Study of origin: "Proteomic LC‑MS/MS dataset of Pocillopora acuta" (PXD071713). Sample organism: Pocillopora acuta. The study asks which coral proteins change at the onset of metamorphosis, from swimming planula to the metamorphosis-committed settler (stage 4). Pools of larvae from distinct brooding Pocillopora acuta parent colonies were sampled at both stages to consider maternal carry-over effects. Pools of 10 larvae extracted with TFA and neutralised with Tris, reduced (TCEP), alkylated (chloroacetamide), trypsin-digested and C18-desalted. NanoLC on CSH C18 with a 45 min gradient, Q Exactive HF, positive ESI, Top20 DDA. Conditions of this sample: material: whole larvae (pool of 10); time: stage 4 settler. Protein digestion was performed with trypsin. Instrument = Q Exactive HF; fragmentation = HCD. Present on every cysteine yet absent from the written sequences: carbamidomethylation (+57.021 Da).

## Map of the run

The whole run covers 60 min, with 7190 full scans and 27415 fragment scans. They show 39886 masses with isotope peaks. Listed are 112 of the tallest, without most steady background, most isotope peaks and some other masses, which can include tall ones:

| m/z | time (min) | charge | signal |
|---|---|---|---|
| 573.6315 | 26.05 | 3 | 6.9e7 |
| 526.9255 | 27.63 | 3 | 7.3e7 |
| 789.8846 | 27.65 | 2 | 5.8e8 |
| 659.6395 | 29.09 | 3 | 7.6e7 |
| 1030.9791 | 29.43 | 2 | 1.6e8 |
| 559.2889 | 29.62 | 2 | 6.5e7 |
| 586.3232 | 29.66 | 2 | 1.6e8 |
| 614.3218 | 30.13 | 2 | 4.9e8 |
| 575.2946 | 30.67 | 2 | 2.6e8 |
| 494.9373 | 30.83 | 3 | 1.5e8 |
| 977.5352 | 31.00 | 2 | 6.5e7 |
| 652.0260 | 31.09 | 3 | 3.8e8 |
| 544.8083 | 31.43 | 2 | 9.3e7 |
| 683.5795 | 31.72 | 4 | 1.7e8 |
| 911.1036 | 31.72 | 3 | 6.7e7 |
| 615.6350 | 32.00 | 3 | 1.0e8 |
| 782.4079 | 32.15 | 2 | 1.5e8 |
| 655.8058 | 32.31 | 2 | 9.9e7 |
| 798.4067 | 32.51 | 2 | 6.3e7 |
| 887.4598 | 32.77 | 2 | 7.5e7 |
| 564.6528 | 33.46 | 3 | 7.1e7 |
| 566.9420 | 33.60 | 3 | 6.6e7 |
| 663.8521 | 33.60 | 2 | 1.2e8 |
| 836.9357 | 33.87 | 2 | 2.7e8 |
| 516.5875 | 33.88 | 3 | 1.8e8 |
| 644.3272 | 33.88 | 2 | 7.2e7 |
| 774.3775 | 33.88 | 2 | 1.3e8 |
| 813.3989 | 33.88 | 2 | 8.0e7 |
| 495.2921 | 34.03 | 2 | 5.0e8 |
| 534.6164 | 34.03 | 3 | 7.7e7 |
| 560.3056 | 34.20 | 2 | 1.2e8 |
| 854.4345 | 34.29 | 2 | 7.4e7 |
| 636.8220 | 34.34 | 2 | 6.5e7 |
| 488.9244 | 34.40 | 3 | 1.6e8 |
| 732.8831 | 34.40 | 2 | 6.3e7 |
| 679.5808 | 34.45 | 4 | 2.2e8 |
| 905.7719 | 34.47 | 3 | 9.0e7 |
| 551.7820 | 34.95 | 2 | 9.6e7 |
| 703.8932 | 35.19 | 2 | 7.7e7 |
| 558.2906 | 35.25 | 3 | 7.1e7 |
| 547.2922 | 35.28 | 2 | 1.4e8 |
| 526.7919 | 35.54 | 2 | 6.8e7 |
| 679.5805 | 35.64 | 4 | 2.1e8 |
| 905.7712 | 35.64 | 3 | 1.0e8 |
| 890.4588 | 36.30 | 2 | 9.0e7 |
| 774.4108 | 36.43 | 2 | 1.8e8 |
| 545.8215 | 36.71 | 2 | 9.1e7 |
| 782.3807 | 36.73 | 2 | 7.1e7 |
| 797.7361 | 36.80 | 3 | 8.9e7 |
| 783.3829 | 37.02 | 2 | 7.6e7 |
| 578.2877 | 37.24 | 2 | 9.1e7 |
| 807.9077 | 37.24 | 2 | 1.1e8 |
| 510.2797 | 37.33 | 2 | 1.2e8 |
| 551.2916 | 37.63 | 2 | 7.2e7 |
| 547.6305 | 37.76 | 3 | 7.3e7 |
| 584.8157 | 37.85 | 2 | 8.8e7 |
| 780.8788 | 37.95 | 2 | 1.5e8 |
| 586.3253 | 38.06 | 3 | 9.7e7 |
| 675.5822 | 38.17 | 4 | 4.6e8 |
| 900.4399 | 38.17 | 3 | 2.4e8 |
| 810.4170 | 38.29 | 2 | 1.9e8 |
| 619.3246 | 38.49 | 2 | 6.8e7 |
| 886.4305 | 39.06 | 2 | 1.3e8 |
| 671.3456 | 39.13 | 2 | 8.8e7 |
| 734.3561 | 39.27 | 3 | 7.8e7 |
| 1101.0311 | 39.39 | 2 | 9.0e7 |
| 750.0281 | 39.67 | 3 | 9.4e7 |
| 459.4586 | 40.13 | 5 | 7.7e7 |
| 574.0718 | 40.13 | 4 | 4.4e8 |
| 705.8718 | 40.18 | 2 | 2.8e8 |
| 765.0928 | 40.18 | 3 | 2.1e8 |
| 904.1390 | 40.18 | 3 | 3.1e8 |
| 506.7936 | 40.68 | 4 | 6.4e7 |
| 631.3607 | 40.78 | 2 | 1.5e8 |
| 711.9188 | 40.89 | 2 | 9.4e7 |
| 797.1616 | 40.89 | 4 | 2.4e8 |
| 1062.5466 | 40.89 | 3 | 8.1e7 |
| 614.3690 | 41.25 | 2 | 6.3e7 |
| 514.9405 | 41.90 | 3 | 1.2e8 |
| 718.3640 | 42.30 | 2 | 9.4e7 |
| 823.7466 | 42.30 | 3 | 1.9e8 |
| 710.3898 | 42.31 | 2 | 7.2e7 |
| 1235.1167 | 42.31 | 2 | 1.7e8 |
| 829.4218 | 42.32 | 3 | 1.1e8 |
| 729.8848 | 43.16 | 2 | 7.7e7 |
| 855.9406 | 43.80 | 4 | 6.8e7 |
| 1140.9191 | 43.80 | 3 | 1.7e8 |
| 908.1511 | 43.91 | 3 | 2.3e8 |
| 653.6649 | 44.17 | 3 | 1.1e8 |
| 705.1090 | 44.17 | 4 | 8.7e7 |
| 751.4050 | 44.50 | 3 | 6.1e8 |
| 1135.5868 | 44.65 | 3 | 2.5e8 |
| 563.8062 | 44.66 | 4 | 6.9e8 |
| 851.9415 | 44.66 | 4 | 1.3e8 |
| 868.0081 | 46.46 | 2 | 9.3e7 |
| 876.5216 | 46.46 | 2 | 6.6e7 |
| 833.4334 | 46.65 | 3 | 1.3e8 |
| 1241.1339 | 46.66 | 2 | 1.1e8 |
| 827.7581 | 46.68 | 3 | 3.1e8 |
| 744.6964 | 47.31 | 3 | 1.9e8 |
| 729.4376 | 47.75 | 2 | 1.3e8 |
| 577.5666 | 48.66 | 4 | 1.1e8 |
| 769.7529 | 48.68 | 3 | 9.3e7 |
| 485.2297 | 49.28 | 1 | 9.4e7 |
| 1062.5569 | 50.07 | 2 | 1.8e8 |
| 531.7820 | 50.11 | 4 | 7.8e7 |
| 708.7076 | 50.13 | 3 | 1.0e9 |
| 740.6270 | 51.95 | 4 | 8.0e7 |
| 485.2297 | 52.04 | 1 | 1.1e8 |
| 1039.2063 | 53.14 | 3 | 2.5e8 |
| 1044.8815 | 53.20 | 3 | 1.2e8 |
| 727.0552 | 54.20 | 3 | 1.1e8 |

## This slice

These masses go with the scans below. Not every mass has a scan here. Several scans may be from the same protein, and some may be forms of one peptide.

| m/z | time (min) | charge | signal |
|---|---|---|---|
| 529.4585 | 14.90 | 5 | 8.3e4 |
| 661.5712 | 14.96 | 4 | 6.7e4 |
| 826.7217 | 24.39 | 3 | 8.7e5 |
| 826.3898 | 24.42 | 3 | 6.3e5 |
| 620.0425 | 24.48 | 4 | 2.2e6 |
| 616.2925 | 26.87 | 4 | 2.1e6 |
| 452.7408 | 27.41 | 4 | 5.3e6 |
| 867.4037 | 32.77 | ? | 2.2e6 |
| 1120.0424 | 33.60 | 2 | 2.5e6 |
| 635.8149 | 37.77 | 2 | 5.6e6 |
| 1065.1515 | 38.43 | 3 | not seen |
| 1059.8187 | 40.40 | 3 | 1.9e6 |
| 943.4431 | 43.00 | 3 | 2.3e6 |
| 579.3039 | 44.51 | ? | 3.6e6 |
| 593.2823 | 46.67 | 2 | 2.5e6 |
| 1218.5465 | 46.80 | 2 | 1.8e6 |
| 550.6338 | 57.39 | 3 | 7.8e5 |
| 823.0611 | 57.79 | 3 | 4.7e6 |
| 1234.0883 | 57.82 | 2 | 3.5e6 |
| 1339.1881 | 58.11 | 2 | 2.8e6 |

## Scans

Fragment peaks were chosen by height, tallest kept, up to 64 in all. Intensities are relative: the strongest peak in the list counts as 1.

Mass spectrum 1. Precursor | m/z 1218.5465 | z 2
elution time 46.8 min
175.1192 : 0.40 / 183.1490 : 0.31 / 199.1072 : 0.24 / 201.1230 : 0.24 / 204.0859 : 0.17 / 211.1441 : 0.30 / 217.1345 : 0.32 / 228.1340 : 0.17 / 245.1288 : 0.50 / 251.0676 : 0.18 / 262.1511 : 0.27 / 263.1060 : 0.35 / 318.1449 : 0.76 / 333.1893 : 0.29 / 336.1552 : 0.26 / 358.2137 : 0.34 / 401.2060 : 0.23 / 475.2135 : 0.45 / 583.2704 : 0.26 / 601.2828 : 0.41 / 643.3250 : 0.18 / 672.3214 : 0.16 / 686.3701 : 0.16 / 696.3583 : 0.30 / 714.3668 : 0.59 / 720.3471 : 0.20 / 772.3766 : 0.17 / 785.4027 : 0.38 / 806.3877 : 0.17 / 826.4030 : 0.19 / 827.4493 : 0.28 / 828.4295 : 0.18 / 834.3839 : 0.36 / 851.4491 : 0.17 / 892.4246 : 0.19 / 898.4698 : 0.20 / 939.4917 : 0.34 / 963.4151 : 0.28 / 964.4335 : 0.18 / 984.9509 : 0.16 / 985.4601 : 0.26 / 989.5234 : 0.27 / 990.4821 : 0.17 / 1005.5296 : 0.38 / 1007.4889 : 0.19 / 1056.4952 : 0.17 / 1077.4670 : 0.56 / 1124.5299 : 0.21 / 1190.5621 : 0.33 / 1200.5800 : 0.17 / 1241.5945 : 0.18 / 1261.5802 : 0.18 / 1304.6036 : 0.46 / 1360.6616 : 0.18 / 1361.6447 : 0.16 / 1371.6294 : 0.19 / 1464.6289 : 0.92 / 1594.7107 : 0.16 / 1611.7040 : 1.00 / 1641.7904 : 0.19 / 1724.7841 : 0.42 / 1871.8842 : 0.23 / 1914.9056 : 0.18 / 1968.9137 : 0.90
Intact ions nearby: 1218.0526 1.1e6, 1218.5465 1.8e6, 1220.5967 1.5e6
Peptide call: FSTMPFLFCNLNENCNLASR selected as M+1 (99%)
Source protein: Collagen IV NC1 domain-containing protein (pdam_00001816, A0A3M6TNY8, Pocillopora damicornis)
Assignments:
175.1192	y1
228.1340	int. NL
245.1288	y2-NH3
262.1511	y2
318.1449	b3-H2O
333.1893	y3
336.1552	b3
358.2137	int. PFL
720.3471	y6
806.3877	b7-H2O
834.3839	y7
984.9509	y16 2+
985.4601	y16 2+ isotope
1077.4670	y9
1190.5621	y10
1304.6036	y11
1464.6289	y12
1611.7040	y13
1724.7841	y14
1968.9137	y16

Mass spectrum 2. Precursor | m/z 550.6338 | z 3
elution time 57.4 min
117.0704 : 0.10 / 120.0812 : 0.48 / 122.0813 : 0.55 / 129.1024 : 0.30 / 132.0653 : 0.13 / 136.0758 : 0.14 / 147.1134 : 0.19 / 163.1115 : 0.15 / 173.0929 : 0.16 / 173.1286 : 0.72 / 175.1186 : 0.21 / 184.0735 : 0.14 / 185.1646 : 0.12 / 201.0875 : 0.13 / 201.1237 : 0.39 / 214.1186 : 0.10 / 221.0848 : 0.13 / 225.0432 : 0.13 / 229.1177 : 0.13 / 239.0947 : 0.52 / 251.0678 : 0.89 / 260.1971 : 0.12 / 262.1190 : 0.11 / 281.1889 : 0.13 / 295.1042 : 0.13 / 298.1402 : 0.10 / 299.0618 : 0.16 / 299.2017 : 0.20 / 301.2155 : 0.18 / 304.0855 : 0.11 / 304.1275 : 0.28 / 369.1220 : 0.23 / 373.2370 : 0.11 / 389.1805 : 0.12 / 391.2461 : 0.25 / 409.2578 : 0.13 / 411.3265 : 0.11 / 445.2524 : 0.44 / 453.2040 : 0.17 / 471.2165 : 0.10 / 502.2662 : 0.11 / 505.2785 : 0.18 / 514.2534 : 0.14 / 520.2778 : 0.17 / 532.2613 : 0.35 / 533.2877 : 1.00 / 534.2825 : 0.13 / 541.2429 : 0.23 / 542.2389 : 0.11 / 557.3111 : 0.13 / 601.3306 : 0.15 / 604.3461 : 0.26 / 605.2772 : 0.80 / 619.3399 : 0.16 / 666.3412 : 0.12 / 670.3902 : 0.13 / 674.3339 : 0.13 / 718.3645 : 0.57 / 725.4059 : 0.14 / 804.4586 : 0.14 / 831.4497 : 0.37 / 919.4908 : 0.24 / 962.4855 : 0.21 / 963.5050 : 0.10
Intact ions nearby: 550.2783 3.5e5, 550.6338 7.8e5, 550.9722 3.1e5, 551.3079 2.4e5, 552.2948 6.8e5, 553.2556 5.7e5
Peptide call: SILGFGLMILCGVNR (99%)
Source protein: Phospholipase A2 (pdam_00002778, A0A3M6TTU8, Pocillopora damicornis)
Assignments:
120.0812	immonium F
173.1286	a2
175.1186	y1
201.1237	b2
262.1190	int. GFG
445.2524	y4
557.3111	b6-H2O
605.2772	y5
670.3902	b7-H2O
718.3645	y6
831.4497	y7
962.4855	y8

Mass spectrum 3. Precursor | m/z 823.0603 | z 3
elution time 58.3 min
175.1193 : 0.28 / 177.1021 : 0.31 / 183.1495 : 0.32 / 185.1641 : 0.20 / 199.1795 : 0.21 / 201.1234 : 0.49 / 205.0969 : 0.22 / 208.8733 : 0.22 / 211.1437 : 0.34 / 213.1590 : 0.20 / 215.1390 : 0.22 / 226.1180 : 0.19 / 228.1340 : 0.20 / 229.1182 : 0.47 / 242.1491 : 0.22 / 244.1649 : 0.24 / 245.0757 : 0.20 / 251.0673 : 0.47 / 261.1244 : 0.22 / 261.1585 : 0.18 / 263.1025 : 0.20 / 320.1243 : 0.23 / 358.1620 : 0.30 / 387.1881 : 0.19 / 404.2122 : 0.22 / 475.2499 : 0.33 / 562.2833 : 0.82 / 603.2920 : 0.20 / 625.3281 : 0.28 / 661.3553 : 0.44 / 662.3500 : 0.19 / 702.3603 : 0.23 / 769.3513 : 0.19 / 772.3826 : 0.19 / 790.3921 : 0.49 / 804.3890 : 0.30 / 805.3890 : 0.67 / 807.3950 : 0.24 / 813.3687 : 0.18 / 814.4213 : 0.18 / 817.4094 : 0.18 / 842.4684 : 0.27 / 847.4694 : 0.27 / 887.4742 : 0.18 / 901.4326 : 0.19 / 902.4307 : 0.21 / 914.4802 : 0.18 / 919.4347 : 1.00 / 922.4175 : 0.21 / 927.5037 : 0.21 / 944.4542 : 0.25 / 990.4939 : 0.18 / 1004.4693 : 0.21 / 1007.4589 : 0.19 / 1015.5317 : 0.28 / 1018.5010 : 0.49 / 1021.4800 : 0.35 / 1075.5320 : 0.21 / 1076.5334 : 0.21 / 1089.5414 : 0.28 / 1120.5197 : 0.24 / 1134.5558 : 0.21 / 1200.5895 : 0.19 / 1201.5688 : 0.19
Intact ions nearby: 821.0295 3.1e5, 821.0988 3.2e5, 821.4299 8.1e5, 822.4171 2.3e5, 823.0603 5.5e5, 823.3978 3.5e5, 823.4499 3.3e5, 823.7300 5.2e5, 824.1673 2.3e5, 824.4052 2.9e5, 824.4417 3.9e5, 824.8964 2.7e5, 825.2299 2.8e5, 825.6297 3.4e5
Peptide call: GFDPFMNLVLDEAVEEVSAQEK (99%)
Source protein: Small nuclear ribonucleoprotein G (pdam_00012487, A0A3M6TKN2, Pocillopora damicornis)
Assignments:
177.1021	a2
205.0969	b2
320.1243	b3
358.1620	int. LDE
387.1881	y3-NH3
404.2122	y3
475.2499	y4
562.2833	y5
603.2920	int. PFMNL
661.3553	y6
702.3603	int. PFMNLV
772.3826	y7-H2O
790.3921	y7
901.4326	y8-H2O
902.4307	y8-H2O isotope
919.4347	y8
922.4175	b8
1018.5010	y9
1021.4800	b9
1089.5414	y10
1134.5558	b10
1201.5688	y11-NH3

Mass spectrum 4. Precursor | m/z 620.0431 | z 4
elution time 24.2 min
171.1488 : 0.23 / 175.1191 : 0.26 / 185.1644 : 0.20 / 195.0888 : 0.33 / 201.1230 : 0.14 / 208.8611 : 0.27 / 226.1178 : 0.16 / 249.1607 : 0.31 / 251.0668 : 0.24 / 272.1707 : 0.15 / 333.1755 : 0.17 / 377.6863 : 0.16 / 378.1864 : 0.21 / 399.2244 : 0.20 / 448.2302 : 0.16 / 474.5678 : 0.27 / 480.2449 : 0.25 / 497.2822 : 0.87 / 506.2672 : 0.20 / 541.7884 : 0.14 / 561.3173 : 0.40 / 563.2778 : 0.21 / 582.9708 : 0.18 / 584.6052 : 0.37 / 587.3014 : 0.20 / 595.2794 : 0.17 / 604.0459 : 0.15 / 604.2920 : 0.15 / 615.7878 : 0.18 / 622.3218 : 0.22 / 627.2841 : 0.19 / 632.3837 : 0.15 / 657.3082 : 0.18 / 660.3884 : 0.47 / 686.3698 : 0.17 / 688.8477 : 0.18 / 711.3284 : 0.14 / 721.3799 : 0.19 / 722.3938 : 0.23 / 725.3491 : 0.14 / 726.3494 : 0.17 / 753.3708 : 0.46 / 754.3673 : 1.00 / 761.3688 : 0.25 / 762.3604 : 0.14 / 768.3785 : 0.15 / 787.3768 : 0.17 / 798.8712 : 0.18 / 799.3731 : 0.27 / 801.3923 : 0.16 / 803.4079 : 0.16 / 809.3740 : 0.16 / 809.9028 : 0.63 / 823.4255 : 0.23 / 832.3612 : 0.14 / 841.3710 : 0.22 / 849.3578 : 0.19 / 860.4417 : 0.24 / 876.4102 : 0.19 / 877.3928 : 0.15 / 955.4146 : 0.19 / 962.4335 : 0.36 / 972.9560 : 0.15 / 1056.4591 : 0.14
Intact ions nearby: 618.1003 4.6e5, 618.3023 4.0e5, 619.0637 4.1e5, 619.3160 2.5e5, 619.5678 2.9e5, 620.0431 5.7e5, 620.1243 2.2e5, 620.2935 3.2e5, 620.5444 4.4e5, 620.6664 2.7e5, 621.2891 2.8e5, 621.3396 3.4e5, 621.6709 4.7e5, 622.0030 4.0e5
Peptide call: HGPVGLVHVDAHSDTNDVM(ox)FGEK (99%)
Source protein: Agmatinase (PMEA_00026716, A0AAU9XQ28, Pocillopora meandrina)
Assignments:
195.0888	b2
333.1755	y3
399.2244	b8 2+
448.2302	b5
474.5678	b14 3+
480.2449	y4
506.2672	b10 2+
541.7884	b11 2+
561.3173	b6
563.2778	y5-CH4SO
584.6052	b17 3+
604.0459	precursor-CH4SO 4+
604.2920	precursor-CH4SO 4+ isotope
615.7878	precursor-NH3 4+
627.2841	y5
632.3837	a7
660.3884	b7
726.3494	y6
809.9028	b16-H2O 2+
832.3612	y15-NH3 2+
841.3710	y7
876.4102	b17 2+
955.4146	y8
1056.4591	y9

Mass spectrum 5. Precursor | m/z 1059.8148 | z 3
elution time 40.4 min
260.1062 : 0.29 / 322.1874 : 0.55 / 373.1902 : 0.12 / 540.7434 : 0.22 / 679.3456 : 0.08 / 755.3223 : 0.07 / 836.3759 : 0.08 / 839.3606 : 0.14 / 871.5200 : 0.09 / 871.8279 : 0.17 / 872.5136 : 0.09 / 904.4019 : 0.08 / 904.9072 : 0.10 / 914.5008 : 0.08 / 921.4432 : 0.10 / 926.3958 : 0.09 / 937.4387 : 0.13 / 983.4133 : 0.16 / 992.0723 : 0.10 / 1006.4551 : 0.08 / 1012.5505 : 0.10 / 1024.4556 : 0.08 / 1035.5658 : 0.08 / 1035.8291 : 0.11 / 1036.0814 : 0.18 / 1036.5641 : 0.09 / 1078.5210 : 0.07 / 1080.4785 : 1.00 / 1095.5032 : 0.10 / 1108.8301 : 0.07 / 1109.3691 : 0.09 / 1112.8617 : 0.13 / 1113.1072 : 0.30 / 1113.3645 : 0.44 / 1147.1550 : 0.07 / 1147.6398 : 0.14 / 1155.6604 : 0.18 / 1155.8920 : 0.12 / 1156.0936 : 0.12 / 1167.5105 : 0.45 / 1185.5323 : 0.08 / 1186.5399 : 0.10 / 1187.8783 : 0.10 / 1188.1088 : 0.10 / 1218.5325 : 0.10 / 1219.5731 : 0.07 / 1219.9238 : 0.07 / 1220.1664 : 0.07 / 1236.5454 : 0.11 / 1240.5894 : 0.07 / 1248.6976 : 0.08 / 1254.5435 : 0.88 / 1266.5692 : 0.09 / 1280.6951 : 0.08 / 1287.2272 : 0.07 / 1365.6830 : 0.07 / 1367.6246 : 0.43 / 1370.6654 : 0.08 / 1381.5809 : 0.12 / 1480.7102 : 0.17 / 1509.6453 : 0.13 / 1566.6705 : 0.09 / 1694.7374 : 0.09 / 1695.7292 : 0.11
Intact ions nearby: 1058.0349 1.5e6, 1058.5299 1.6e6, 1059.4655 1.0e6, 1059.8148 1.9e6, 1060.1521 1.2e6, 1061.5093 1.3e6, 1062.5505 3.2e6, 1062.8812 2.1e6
Peptide call: GYSFLMHTSAGNDGAGQLLSSPGSCLEDFR selected as M+3 (98%)
Source protein: Collagen IV NC1 domain-containing protein (pdam_00001816, A0A3M6TNY8, Pocillopora damicornis)
Assignments:
322.1874	y2
540.7434	y9 2+
679.3456	y5
755.3223	b15 2+
836.3759	b7
839.3606	y6
904.4019	b18 2+
904.9072	b18 2+ isotope
926.3958	y7
937.4387	b8
983.4133	y8
1006.4551	b9-H2O
1024.4556	b9
1080.4785	y9
1095.5032	b10
1167.5105	y10
1236.5454	y11-H2O
1254.5435	y11
1266.5692	b12
1367.6246	y12
1381.5809	b13
1480.7102	y13
1509.6453	b15
1566.6705	b16
1694.7374	b17
1695.7292	b17 isotope

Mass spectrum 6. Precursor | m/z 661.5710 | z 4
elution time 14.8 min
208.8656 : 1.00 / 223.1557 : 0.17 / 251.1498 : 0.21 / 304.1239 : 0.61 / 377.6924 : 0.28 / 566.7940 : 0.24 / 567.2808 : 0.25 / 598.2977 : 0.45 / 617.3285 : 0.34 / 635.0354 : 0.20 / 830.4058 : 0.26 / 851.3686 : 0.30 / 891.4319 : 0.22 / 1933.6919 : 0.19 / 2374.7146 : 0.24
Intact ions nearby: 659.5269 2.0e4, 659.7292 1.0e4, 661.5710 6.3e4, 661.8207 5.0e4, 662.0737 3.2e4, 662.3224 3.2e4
Peptide call: HLEEQVDHHEKEIQHHEEAIR (90%)
Source protein: ATPase inhibitor, mitochondrial (pdam_00011776, A0A3M6U2B0, Pocillopora damicornis)
Assignments:
223.1557	a2
251.1498	b2
377.6924	y6 2+
566.7940	y9 2+
598.2977	y14 3+
617.3285	y5
891.4319	y7

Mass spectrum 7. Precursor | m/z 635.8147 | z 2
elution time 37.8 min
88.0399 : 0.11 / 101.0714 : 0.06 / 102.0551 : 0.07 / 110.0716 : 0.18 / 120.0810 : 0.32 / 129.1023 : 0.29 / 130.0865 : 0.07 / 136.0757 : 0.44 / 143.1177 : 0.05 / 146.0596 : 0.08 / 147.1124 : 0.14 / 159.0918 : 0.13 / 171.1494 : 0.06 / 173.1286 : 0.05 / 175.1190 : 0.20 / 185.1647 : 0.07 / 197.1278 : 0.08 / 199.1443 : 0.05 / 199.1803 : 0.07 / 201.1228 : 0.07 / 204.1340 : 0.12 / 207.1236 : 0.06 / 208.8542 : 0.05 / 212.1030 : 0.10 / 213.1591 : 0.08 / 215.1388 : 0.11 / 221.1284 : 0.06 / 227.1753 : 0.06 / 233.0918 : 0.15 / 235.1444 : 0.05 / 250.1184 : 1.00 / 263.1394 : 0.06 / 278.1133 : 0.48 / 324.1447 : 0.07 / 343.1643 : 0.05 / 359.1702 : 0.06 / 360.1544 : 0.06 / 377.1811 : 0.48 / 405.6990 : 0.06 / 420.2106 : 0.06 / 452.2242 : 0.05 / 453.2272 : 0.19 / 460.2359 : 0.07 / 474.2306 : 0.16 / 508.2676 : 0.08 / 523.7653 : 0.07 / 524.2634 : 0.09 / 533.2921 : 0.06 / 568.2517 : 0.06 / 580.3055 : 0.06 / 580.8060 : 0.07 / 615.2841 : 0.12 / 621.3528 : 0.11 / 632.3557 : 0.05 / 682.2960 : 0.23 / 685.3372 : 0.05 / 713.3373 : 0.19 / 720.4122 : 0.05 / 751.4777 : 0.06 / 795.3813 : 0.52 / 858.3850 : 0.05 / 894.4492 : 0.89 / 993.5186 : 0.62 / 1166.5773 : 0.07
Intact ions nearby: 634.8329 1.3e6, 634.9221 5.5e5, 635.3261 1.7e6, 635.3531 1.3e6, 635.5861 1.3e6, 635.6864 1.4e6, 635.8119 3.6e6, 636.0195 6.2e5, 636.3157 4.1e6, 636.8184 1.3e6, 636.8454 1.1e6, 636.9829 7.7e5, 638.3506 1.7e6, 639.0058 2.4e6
Peptide call: NYVVLNDMFR (99%)
Source protein: Nuclear transport factor 2 (PMEA_00012789, A0AAU9WUG5, Pocillopora meandrina)
Assignments:
88.0399	immonium D
120.0810	immonium F
136.0757	immonium Y
171.1494	int. VV-CO
175.1190	y1
185.1647	int. VL-CO
199.1443	int. VV
213.1591	int. VL
235.1444	int. YV-CO
250.1184	a2
263.1394	int. YV
278.1133	b2
359.1702	b3-H2O
360.1544	b3-NH3
377.1811	b3
453.2272	y3
568.2517	y4
682.2960	y5
795.3813	y6
894.4492	y7
993.5186	y8

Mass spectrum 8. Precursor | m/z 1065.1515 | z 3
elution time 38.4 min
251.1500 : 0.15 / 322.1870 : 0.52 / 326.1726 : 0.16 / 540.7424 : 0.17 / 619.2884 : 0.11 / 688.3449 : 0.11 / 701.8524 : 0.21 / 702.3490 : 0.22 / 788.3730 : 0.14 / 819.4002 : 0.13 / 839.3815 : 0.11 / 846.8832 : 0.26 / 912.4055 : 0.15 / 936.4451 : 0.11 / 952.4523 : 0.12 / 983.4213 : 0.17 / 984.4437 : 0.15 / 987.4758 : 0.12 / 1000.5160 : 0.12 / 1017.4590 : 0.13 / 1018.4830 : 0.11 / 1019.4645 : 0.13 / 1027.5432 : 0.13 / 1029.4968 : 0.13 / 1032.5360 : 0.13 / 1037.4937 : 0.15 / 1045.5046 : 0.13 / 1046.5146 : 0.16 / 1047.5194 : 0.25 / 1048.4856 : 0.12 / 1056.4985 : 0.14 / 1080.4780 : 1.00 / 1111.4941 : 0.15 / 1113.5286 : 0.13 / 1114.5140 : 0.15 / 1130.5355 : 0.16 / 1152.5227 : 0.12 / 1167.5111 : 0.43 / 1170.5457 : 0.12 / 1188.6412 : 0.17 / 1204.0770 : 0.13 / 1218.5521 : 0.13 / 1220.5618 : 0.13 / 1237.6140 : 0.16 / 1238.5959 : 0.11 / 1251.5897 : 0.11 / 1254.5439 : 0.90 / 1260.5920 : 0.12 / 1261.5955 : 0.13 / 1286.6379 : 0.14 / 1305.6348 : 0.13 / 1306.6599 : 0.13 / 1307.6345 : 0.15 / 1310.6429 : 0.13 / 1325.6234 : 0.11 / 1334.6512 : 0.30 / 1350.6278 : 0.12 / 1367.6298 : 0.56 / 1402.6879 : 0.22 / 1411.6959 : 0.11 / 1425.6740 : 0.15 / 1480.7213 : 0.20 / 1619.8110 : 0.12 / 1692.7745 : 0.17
Peptide call: GYSFLM(ox)HTSAGNDGAGQLLSSPGSCLEDFR selected as M+3 (85%)
Source protein: Collagen IV NC1 domain-containing protein (pdam_00001816, A0A3M6TNY8, Pocillopora damicornis)
Assignments:
322.1870	y2
540.7424	y9 2+
788.3730	b7-CH4SO
839.3815	y6
912.4055	b18 2+
983.4213	y8
1080.4780	y9
1111.4941	b10
1167.5111	y10
1218.5521	b12-CH4SO
1254.5439	y11
1367.6298	y12
1480.7213	y13

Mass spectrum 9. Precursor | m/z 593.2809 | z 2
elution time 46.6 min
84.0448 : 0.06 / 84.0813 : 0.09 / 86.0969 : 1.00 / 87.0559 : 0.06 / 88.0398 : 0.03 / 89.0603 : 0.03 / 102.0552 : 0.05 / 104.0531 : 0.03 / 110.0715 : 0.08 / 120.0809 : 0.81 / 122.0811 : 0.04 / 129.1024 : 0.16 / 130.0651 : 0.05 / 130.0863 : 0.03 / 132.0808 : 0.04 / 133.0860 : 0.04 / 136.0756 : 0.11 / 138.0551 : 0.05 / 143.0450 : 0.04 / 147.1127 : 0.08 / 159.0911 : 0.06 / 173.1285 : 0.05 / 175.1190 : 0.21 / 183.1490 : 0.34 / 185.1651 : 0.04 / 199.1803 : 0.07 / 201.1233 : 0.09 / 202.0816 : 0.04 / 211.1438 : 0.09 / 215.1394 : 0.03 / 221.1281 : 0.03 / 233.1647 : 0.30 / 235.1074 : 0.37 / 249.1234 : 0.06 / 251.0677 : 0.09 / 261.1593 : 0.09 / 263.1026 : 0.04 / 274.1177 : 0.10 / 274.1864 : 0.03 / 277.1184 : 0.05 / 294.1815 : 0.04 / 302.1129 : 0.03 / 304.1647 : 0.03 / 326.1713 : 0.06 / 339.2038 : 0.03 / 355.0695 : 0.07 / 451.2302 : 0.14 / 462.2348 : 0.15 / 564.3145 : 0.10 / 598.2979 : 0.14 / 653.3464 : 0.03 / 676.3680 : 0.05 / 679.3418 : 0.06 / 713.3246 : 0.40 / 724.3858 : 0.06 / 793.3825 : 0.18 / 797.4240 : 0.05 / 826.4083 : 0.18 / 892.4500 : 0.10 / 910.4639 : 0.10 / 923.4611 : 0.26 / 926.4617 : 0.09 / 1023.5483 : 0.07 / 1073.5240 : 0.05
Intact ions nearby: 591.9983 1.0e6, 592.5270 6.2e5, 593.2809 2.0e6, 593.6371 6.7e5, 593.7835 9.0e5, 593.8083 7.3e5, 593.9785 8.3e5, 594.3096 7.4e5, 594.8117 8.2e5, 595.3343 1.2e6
Peptide call: DFPIDFFER (99%)
Source protein: AB hydrolase-1 domain-containing protein (pdam_00008867, A0A3M6TJQ8, Pocillopora damicornis)
Assignments:
84.0448	immonium E-H2O
86.0969	immonium L/I
88.0398	a1
102.0552	immonium E
120.0809	immonium F
175.1190	y1
183.1490	int. PI-CO
211.1438	int. PI
235.1074	a2
249.1234	int. FE-CO
263.1026	b2
277.1184	int. FE
304.1647	y2
326.1713	int. PID
451.2302	y3
462.2348	y7 2+
598.2979	y4
713.3246	y5
826.4083	y6
923.4611	y7

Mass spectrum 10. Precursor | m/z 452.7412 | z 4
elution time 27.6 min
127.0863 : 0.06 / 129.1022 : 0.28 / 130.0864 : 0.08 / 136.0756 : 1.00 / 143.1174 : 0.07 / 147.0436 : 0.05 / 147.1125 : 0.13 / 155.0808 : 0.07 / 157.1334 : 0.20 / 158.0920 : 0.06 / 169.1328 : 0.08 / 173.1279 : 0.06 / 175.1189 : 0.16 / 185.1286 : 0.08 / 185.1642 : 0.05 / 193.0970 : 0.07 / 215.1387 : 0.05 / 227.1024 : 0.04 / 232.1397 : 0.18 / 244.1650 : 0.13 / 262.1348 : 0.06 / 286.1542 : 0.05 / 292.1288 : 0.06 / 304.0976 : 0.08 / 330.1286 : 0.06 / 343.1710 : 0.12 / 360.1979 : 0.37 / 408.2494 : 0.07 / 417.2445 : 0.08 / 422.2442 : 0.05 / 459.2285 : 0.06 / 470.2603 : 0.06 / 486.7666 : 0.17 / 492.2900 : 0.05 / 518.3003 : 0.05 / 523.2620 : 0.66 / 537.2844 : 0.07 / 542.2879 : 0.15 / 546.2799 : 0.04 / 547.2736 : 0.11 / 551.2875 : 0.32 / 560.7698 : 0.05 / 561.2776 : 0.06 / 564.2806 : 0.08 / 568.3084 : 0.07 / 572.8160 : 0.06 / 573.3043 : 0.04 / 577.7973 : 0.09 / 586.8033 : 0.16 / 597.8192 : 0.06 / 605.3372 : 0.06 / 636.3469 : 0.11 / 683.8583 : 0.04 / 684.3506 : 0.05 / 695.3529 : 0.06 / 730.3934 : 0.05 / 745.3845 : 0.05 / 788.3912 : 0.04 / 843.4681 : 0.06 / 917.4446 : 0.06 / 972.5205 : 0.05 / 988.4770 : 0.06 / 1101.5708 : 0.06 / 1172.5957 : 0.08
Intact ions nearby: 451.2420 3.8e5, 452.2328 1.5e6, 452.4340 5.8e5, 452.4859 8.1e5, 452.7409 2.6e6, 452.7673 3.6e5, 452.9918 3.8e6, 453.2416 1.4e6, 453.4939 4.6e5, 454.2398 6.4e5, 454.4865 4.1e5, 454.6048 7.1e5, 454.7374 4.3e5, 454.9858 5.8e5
Peptide call: YGPVGLVHLDAHPDTSK selected as M+2 (50%)
Source protein: Agmatinase (PMEA_00026716, A0AAU9XQ28, Pocillopora meandrina), if the peptide is right
Assignments:
129.1022	y1-H2O
130.0864	y1-NH3
136.0756	immonium Y
147.1125	y1
193.0970	a2
547.2736	y5
560.7698	y10 2+
695.3529	y13 2+

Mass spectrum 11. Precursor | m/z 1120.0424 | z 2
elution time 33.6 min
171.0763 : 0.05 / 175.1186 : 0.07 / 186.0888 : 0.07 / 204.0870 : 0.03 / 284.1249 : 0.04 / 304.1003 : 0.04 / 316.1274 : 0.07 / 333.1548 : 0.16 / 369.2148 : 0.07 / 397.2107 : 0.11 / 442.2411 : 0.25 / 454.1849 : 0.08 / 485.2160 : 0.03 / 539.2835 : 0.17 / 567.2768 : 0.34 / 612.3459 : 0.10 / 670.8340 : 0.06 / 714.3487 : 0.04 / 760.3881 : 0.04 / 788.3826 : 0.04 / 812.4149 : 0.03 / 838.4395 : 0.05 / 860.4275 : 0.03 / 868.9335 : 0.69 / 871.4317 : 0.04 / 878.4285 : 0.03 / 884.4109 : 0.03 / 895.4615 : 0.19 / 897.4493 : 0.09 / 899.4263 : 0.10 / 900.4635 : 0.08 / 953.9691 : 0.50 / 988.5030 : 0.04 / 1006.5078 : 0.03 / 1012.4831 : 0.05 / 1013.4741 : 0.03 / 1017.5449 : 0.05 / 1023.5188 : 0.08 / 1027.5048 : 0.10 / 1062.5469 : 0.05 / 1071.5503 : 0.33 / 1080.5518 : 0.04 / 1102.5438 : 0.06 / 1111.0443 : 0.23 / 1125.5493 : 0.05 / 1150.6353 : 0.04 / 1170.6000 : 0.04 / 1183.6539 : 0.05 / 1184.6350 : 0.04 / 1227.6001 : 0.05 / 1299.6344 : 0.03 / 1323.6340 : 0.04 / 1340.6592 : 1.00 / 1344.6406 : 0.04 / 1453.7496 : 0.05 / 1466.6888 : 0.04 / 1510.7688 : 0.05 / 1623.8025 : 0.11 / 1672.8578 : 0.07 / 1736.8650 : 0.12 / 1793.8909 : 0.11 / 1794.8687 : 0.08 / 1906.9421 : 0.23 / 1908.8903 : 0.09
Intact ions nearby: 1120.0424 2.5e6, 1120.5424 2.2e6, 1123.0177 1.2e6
Peptide call: QGFP(ox)GP(ox)P(ox)GLP(ox)GFQGPEGLP(ox)GPR (70%)
Source protein: Collagen IV NC1 domain-containing protein (pdam_00001816, A0A3M6TNY8, Pocillopora damicornis), if the peptide is right
Assignments:
171.0763	int. P(ox)G
175.1186	y1
186.0888	b2
284.1249	int. P(ox)GP(ox)
316.1274	b3-NH3
333.1548	b3
397.2107	int. P(ox)P(ox)GL
442.2411	y4
485.2160	b5-H2O
567.2768	int. P(ox)GP(ox)P(ox)GL
612.3459	y6
670.8340	y13 2+
812.4149	y16 2+
838.4395	y8
860.4275	y17-NH3 2+
868.9335	y17 2+
871.4317	a9
878.4285	y9-NH3
895.4615	y9
897.4493	y18 2+
899.4263	b9
953.9691	y19 2+
1006.5078	y10-NH3
1012.4831	b10
1023.5188	y10
1027.5048	y20 2+
1111.0443	precursor-H2O 2+
1170.6000	y11
1227.6001	y12
1323.6340	y13-NH3
1340.6592	y13
1344.6406	b13
1453.7496	y14
1510.7688	y15
1623.8025	y16
1736.8650	y17
1793.8909	y18
1906.9421	y19

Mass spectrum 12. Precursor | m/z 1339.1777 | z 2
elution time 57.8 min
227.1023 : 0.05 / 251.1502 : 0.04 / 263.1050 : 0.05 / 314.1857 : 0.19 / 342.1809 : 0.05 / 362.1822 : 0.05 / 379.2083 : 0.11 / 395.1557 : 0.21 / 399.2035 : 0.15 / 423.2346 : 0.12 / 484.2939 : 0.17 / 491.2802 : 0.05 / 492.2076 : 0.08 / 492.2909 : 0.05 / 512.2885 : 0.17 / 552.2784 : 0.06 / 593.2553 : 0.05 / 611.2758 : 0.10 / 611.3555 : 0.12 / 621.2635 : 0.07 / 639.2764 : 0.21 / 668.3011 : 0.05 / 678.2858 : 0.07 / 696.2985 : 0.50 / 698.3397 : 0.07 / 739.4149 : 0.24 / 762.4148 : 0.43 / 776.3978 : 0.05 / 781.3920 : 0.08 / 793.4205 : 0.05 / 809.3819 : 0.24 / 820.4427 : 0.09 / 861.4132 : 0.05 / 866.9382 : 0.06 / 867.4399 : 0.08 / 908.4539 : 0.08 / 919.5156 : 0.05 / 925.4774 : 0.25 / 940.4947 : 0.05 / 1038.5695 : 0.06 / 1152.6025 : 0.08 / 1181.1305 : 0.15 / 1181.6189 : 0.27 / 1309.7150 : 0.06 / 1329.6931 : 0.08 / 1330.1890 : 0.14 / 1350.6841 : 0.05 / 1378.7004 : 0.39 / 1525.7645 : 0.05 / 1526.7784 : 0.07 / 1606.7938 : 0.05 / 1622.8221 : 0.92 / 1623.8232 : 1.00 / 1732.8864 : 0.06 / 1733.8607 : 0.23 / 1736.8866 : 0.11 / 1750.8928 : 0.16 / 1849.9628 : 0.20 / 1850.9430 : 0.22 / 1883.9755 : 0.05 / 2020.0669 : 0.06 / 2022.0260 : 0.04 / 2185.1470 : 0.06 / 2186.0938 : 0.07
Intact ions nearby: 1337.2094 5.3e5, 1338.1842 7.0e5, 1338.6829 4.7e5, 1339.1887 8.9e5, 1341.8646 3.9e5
Peptide call: unknown

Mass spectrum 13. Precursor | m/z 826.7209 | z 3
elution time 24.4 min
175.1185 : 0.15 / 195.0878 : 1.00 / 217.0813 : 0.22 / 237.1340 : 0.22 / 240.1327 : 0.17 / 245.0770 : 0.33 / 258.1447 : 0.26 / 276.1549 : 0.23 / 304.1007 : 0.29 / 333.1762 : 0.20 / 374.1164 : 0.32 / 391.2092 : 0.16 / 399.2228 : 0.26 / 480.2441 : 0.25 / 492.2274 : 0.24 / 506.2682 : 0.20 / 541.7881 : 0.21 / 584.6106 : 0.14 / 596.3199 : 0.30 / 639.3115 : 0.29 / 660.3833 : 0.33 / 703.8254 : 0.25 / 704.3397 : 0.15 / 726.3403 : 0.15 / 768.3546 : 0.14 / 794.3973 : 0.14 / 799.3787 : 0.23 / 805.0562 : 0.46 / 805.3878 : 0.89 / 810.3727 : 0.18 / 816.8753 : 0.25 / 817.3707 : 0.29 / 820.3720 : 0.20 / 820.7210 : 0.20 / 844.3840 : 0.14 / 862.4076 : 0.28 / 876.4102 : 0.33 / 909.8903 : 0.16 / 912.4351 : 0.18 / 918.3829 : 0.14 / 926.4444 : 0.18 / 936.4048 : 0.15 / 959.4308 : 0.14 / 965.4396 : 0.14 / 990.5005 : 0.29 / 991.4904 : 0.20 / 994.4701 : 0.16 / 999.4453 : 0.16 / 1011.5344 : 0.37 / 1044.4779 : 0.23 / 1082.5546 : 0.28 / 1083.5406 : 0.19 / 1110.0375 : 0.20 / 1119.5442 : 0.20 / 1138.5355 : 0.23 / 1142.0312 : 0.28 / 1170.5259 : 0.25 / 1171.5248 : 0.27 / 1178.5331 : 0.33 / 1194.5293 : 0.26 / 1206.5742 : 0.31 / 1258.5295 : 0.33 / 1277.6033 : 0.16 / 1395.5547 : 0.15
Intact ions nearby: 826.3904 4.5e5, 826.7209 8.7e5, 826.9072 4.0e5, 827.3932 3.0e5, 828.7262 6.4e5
Peptide call: HGPVGLVHVDAHSDTNDVM(ox)FGEK selected as M+1 (99%)
Source protein: Agmatinase (PMEA_00026716, A0AAU9XQ28, Pocillopora meandrina)
Assignments:
195.0878	b2
258.1447	y2-H2O
276.1549	y2
333.1762	y3
391.2092	b4
399.2228	b8 2+
480.2441	y4
506.2682	b10 2+
541.7881	b11 2+
660.3833	b7
726.3403	y6
805.0562	precursor-CH4SO 3+
805.3878	precursor-CH4SO 3+ isotope
810.3727	b16-NH3 2+
820.3720	precursor-H2O 3+
820.7210	precursor-NH3 3+
876.4102	b17 2+
999.4453	b19 2+
1011.5344	b10
1082.5546	b11
1110.0375	y21-CH4SO 2+
1142.0312	y21 2+
1194.5293	y11-CH4SO
1258.5295	y11

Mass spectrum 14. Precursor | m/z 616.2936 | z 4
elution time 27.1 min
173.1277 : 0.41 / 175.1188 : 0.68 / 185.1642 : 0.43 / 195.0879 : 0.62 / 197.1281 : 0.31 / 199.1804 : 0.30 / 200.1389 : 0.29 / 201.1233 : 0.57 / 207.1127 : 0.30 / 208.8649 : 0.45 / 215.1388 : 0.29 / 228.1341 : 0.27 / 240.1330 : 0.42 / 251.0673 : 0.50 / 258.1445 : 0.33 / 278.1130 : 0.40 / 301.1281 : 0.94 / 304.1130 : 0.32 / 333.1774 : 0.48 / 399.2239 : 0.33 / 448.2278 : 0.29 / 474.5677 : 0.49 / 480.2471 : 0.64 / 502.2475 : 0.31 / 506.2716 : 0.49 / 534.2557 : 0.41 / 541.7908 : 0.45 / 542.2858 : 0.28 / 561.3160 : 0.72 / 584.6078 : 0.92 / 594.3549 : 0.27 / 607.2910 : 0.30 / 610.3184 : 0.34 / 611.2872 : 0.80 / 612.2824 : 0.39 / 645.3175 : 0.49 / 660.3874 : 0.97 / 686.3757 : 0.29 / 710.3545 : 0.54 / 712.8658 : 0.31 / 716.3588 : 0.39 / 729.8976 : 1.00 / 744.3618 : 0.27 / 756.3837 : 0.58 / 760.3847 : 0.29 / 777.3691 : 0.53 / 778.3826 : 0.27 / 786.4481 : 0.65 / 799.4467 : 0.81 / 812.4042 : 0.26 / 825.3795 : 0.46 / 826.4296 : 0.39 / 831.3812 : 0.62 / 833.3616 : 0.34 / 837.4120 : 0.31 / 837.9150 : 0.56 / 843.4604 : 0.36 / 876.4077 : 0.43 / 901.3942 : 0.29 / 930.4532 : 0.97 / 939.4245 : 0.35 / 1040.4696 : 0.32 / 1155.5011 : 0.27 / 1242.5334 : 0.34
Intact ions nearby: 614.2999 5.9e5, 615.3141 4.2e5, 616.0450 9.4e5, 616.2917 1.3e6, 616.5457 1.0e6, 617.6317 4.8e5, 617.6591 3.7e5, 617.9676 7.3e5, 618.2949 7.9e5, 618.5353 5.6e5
Peptide call: HGPVGLVHVDAHSDTNDVMFGEK selected as M+1 (99%)
Source protein: Agmatinase (PMEA_00026716, A0AAU9XQ28, Pocillopora meandrina)
Assignments:
195.0879	b2
258.1445	y2-H2O
304.1130	int. SDT
333.1774	y3
399.2239	b8 2+
448.2278	b5
474.5677	b14 3+
480.2471	y4
506.2716	b10 2+
541.7908	b11 2+
561.3160	b6
584.6078	b17 3+
610.3184	b12 2+
611.2872	y5
660.3874	b7
710.3545	y6
825.3795	y7
876.4077	b17 2+
901.3942	y16 2+
939.4245	y8
1040.4696	y9
1155.5011	y10
1242.5334	y11

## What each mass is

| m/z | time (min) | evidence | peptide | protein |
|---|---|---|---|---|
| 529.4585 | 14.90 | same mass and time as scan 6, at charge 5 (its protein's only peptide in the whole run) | HLEEQVDHHEKEIQHHEEAIR | ATPase inhibitor, mitochondrial (A0A3M6U2B0) (rests on one peptide) |
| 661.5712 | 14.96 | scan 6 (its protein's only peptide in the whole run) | HLEEQVDHHEKEIQHHEEAIR | ATPase inhibitor, mitochondrial (A0A3M6U2B0) (rests on one peptide) |
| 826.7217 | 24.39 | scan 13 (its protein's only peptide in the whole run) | HGPVGLVHVDAHSDTNDVM(ox)FGEK selected as M+1 | Agmatinase (A0AAU9XQ28) (rests on one peptide) |
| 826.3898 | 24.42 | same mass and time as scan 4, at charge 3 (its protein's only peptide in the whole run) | HGPVGLVHVDAHSDTNDVM(ox)FGEK | Agmatinase (A0AAU9XQ28) (rests on one peptide) |
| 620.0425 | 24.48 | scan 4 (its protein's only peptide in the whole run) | HGPVGLVHVDAHSDTNDVM(ox)FGEK | Agmatinase (A0AAU9XQ28) (rests on one peptide) |
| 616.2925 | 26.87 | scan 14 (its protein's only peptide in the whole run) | HGPVGLVHVDAHSDTNDVMFGEK selected as M+1 | Agmatinase (A0AAU9XQ28) (rests on one peptide) |
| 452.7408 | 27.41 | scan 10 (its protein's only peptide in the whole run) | YGPVGLVHLDAHPDTSK selected as M+2 (uncertain) | Agmatinase (A0AAU9XQ28), if the peptide is right (rests on one peptide) |
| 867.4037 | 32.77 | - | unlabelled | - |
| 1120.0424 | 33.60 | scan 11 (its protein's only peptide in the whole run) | QGFP(ox)GP(ox)P(ox)GLP(ox)GFQGPEGLP(ox)GPR (uncertain) | Collagen IV NC1 domain-containing protein (A0A3M6TNY8), if the peptide is right (rests on one peptide) |
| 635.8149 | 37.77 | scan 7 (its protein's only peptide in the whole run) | NYVVLNDMFR | Nuclear transport factor 2 (A0AAU9WUG5) (rests on one peptide) |
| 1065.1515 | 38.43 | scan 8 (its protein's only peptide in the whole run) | GYSFLM(ox)HTSAGNDGAGQLLSSPGSCLEDFR selected as M+3 | Collagen IV NC1 domain-containing protein (A0A3M6TNY8) (rests on one peptide) |
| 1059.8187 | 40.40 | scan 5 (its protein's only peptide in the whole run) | GYSFLMHTSAGNDGAGQLLSSPGSCLEDFR selected as M+3 | Collagen IV NC1 domain-containing protein (A0A3M6TNY8) (rests on one peptide) |
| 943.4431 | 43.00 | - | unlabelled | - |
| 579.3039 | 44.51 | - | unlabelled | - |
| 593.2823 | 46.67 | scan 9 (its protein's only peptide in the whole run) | DFPIDFFER | AB hydrolase-1 domain-containing protein (A0A3M6TJQ8) (rests on one peptide) |
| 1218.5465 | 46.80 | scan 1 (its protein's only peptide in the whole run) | FSTMPFLFCNLNENCNLASR selected as M+1 | Collagen IV NC1 domain-containing protein (A0A3M6TNY8) (rests on one peptide) |
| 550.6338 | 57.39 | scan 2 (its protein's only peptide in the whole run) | SILGFGLMILCGVNR | Phospholipase A2 (A0A3M6TTU8) (rests on one peptide) |
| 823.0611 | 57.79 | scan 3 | GFDPFMNLVLDEAVEEVSAQEK | Small nuclear ribonucleoprotein G (A0A3M6TKN2) |
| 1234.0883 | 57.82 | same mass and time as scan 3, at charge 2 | GFDPFMNLVLDEAVEEVSAQEK | Small nuclear ribonucleoprotein G (A0A3M6TKN2) |
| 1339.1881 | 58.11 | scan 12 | unlabelled | - |

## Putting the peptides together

- Scans 1, 5 and 8: 2 peptides of Collagen IV NC1 domain-containing protein (pdam_00001816, A0A3M6TNY8, Pocillopora damicornis). These scans cover residues 1507-1526 and 1588-1617 of its 1704 residues. Scan 11 may belong here too.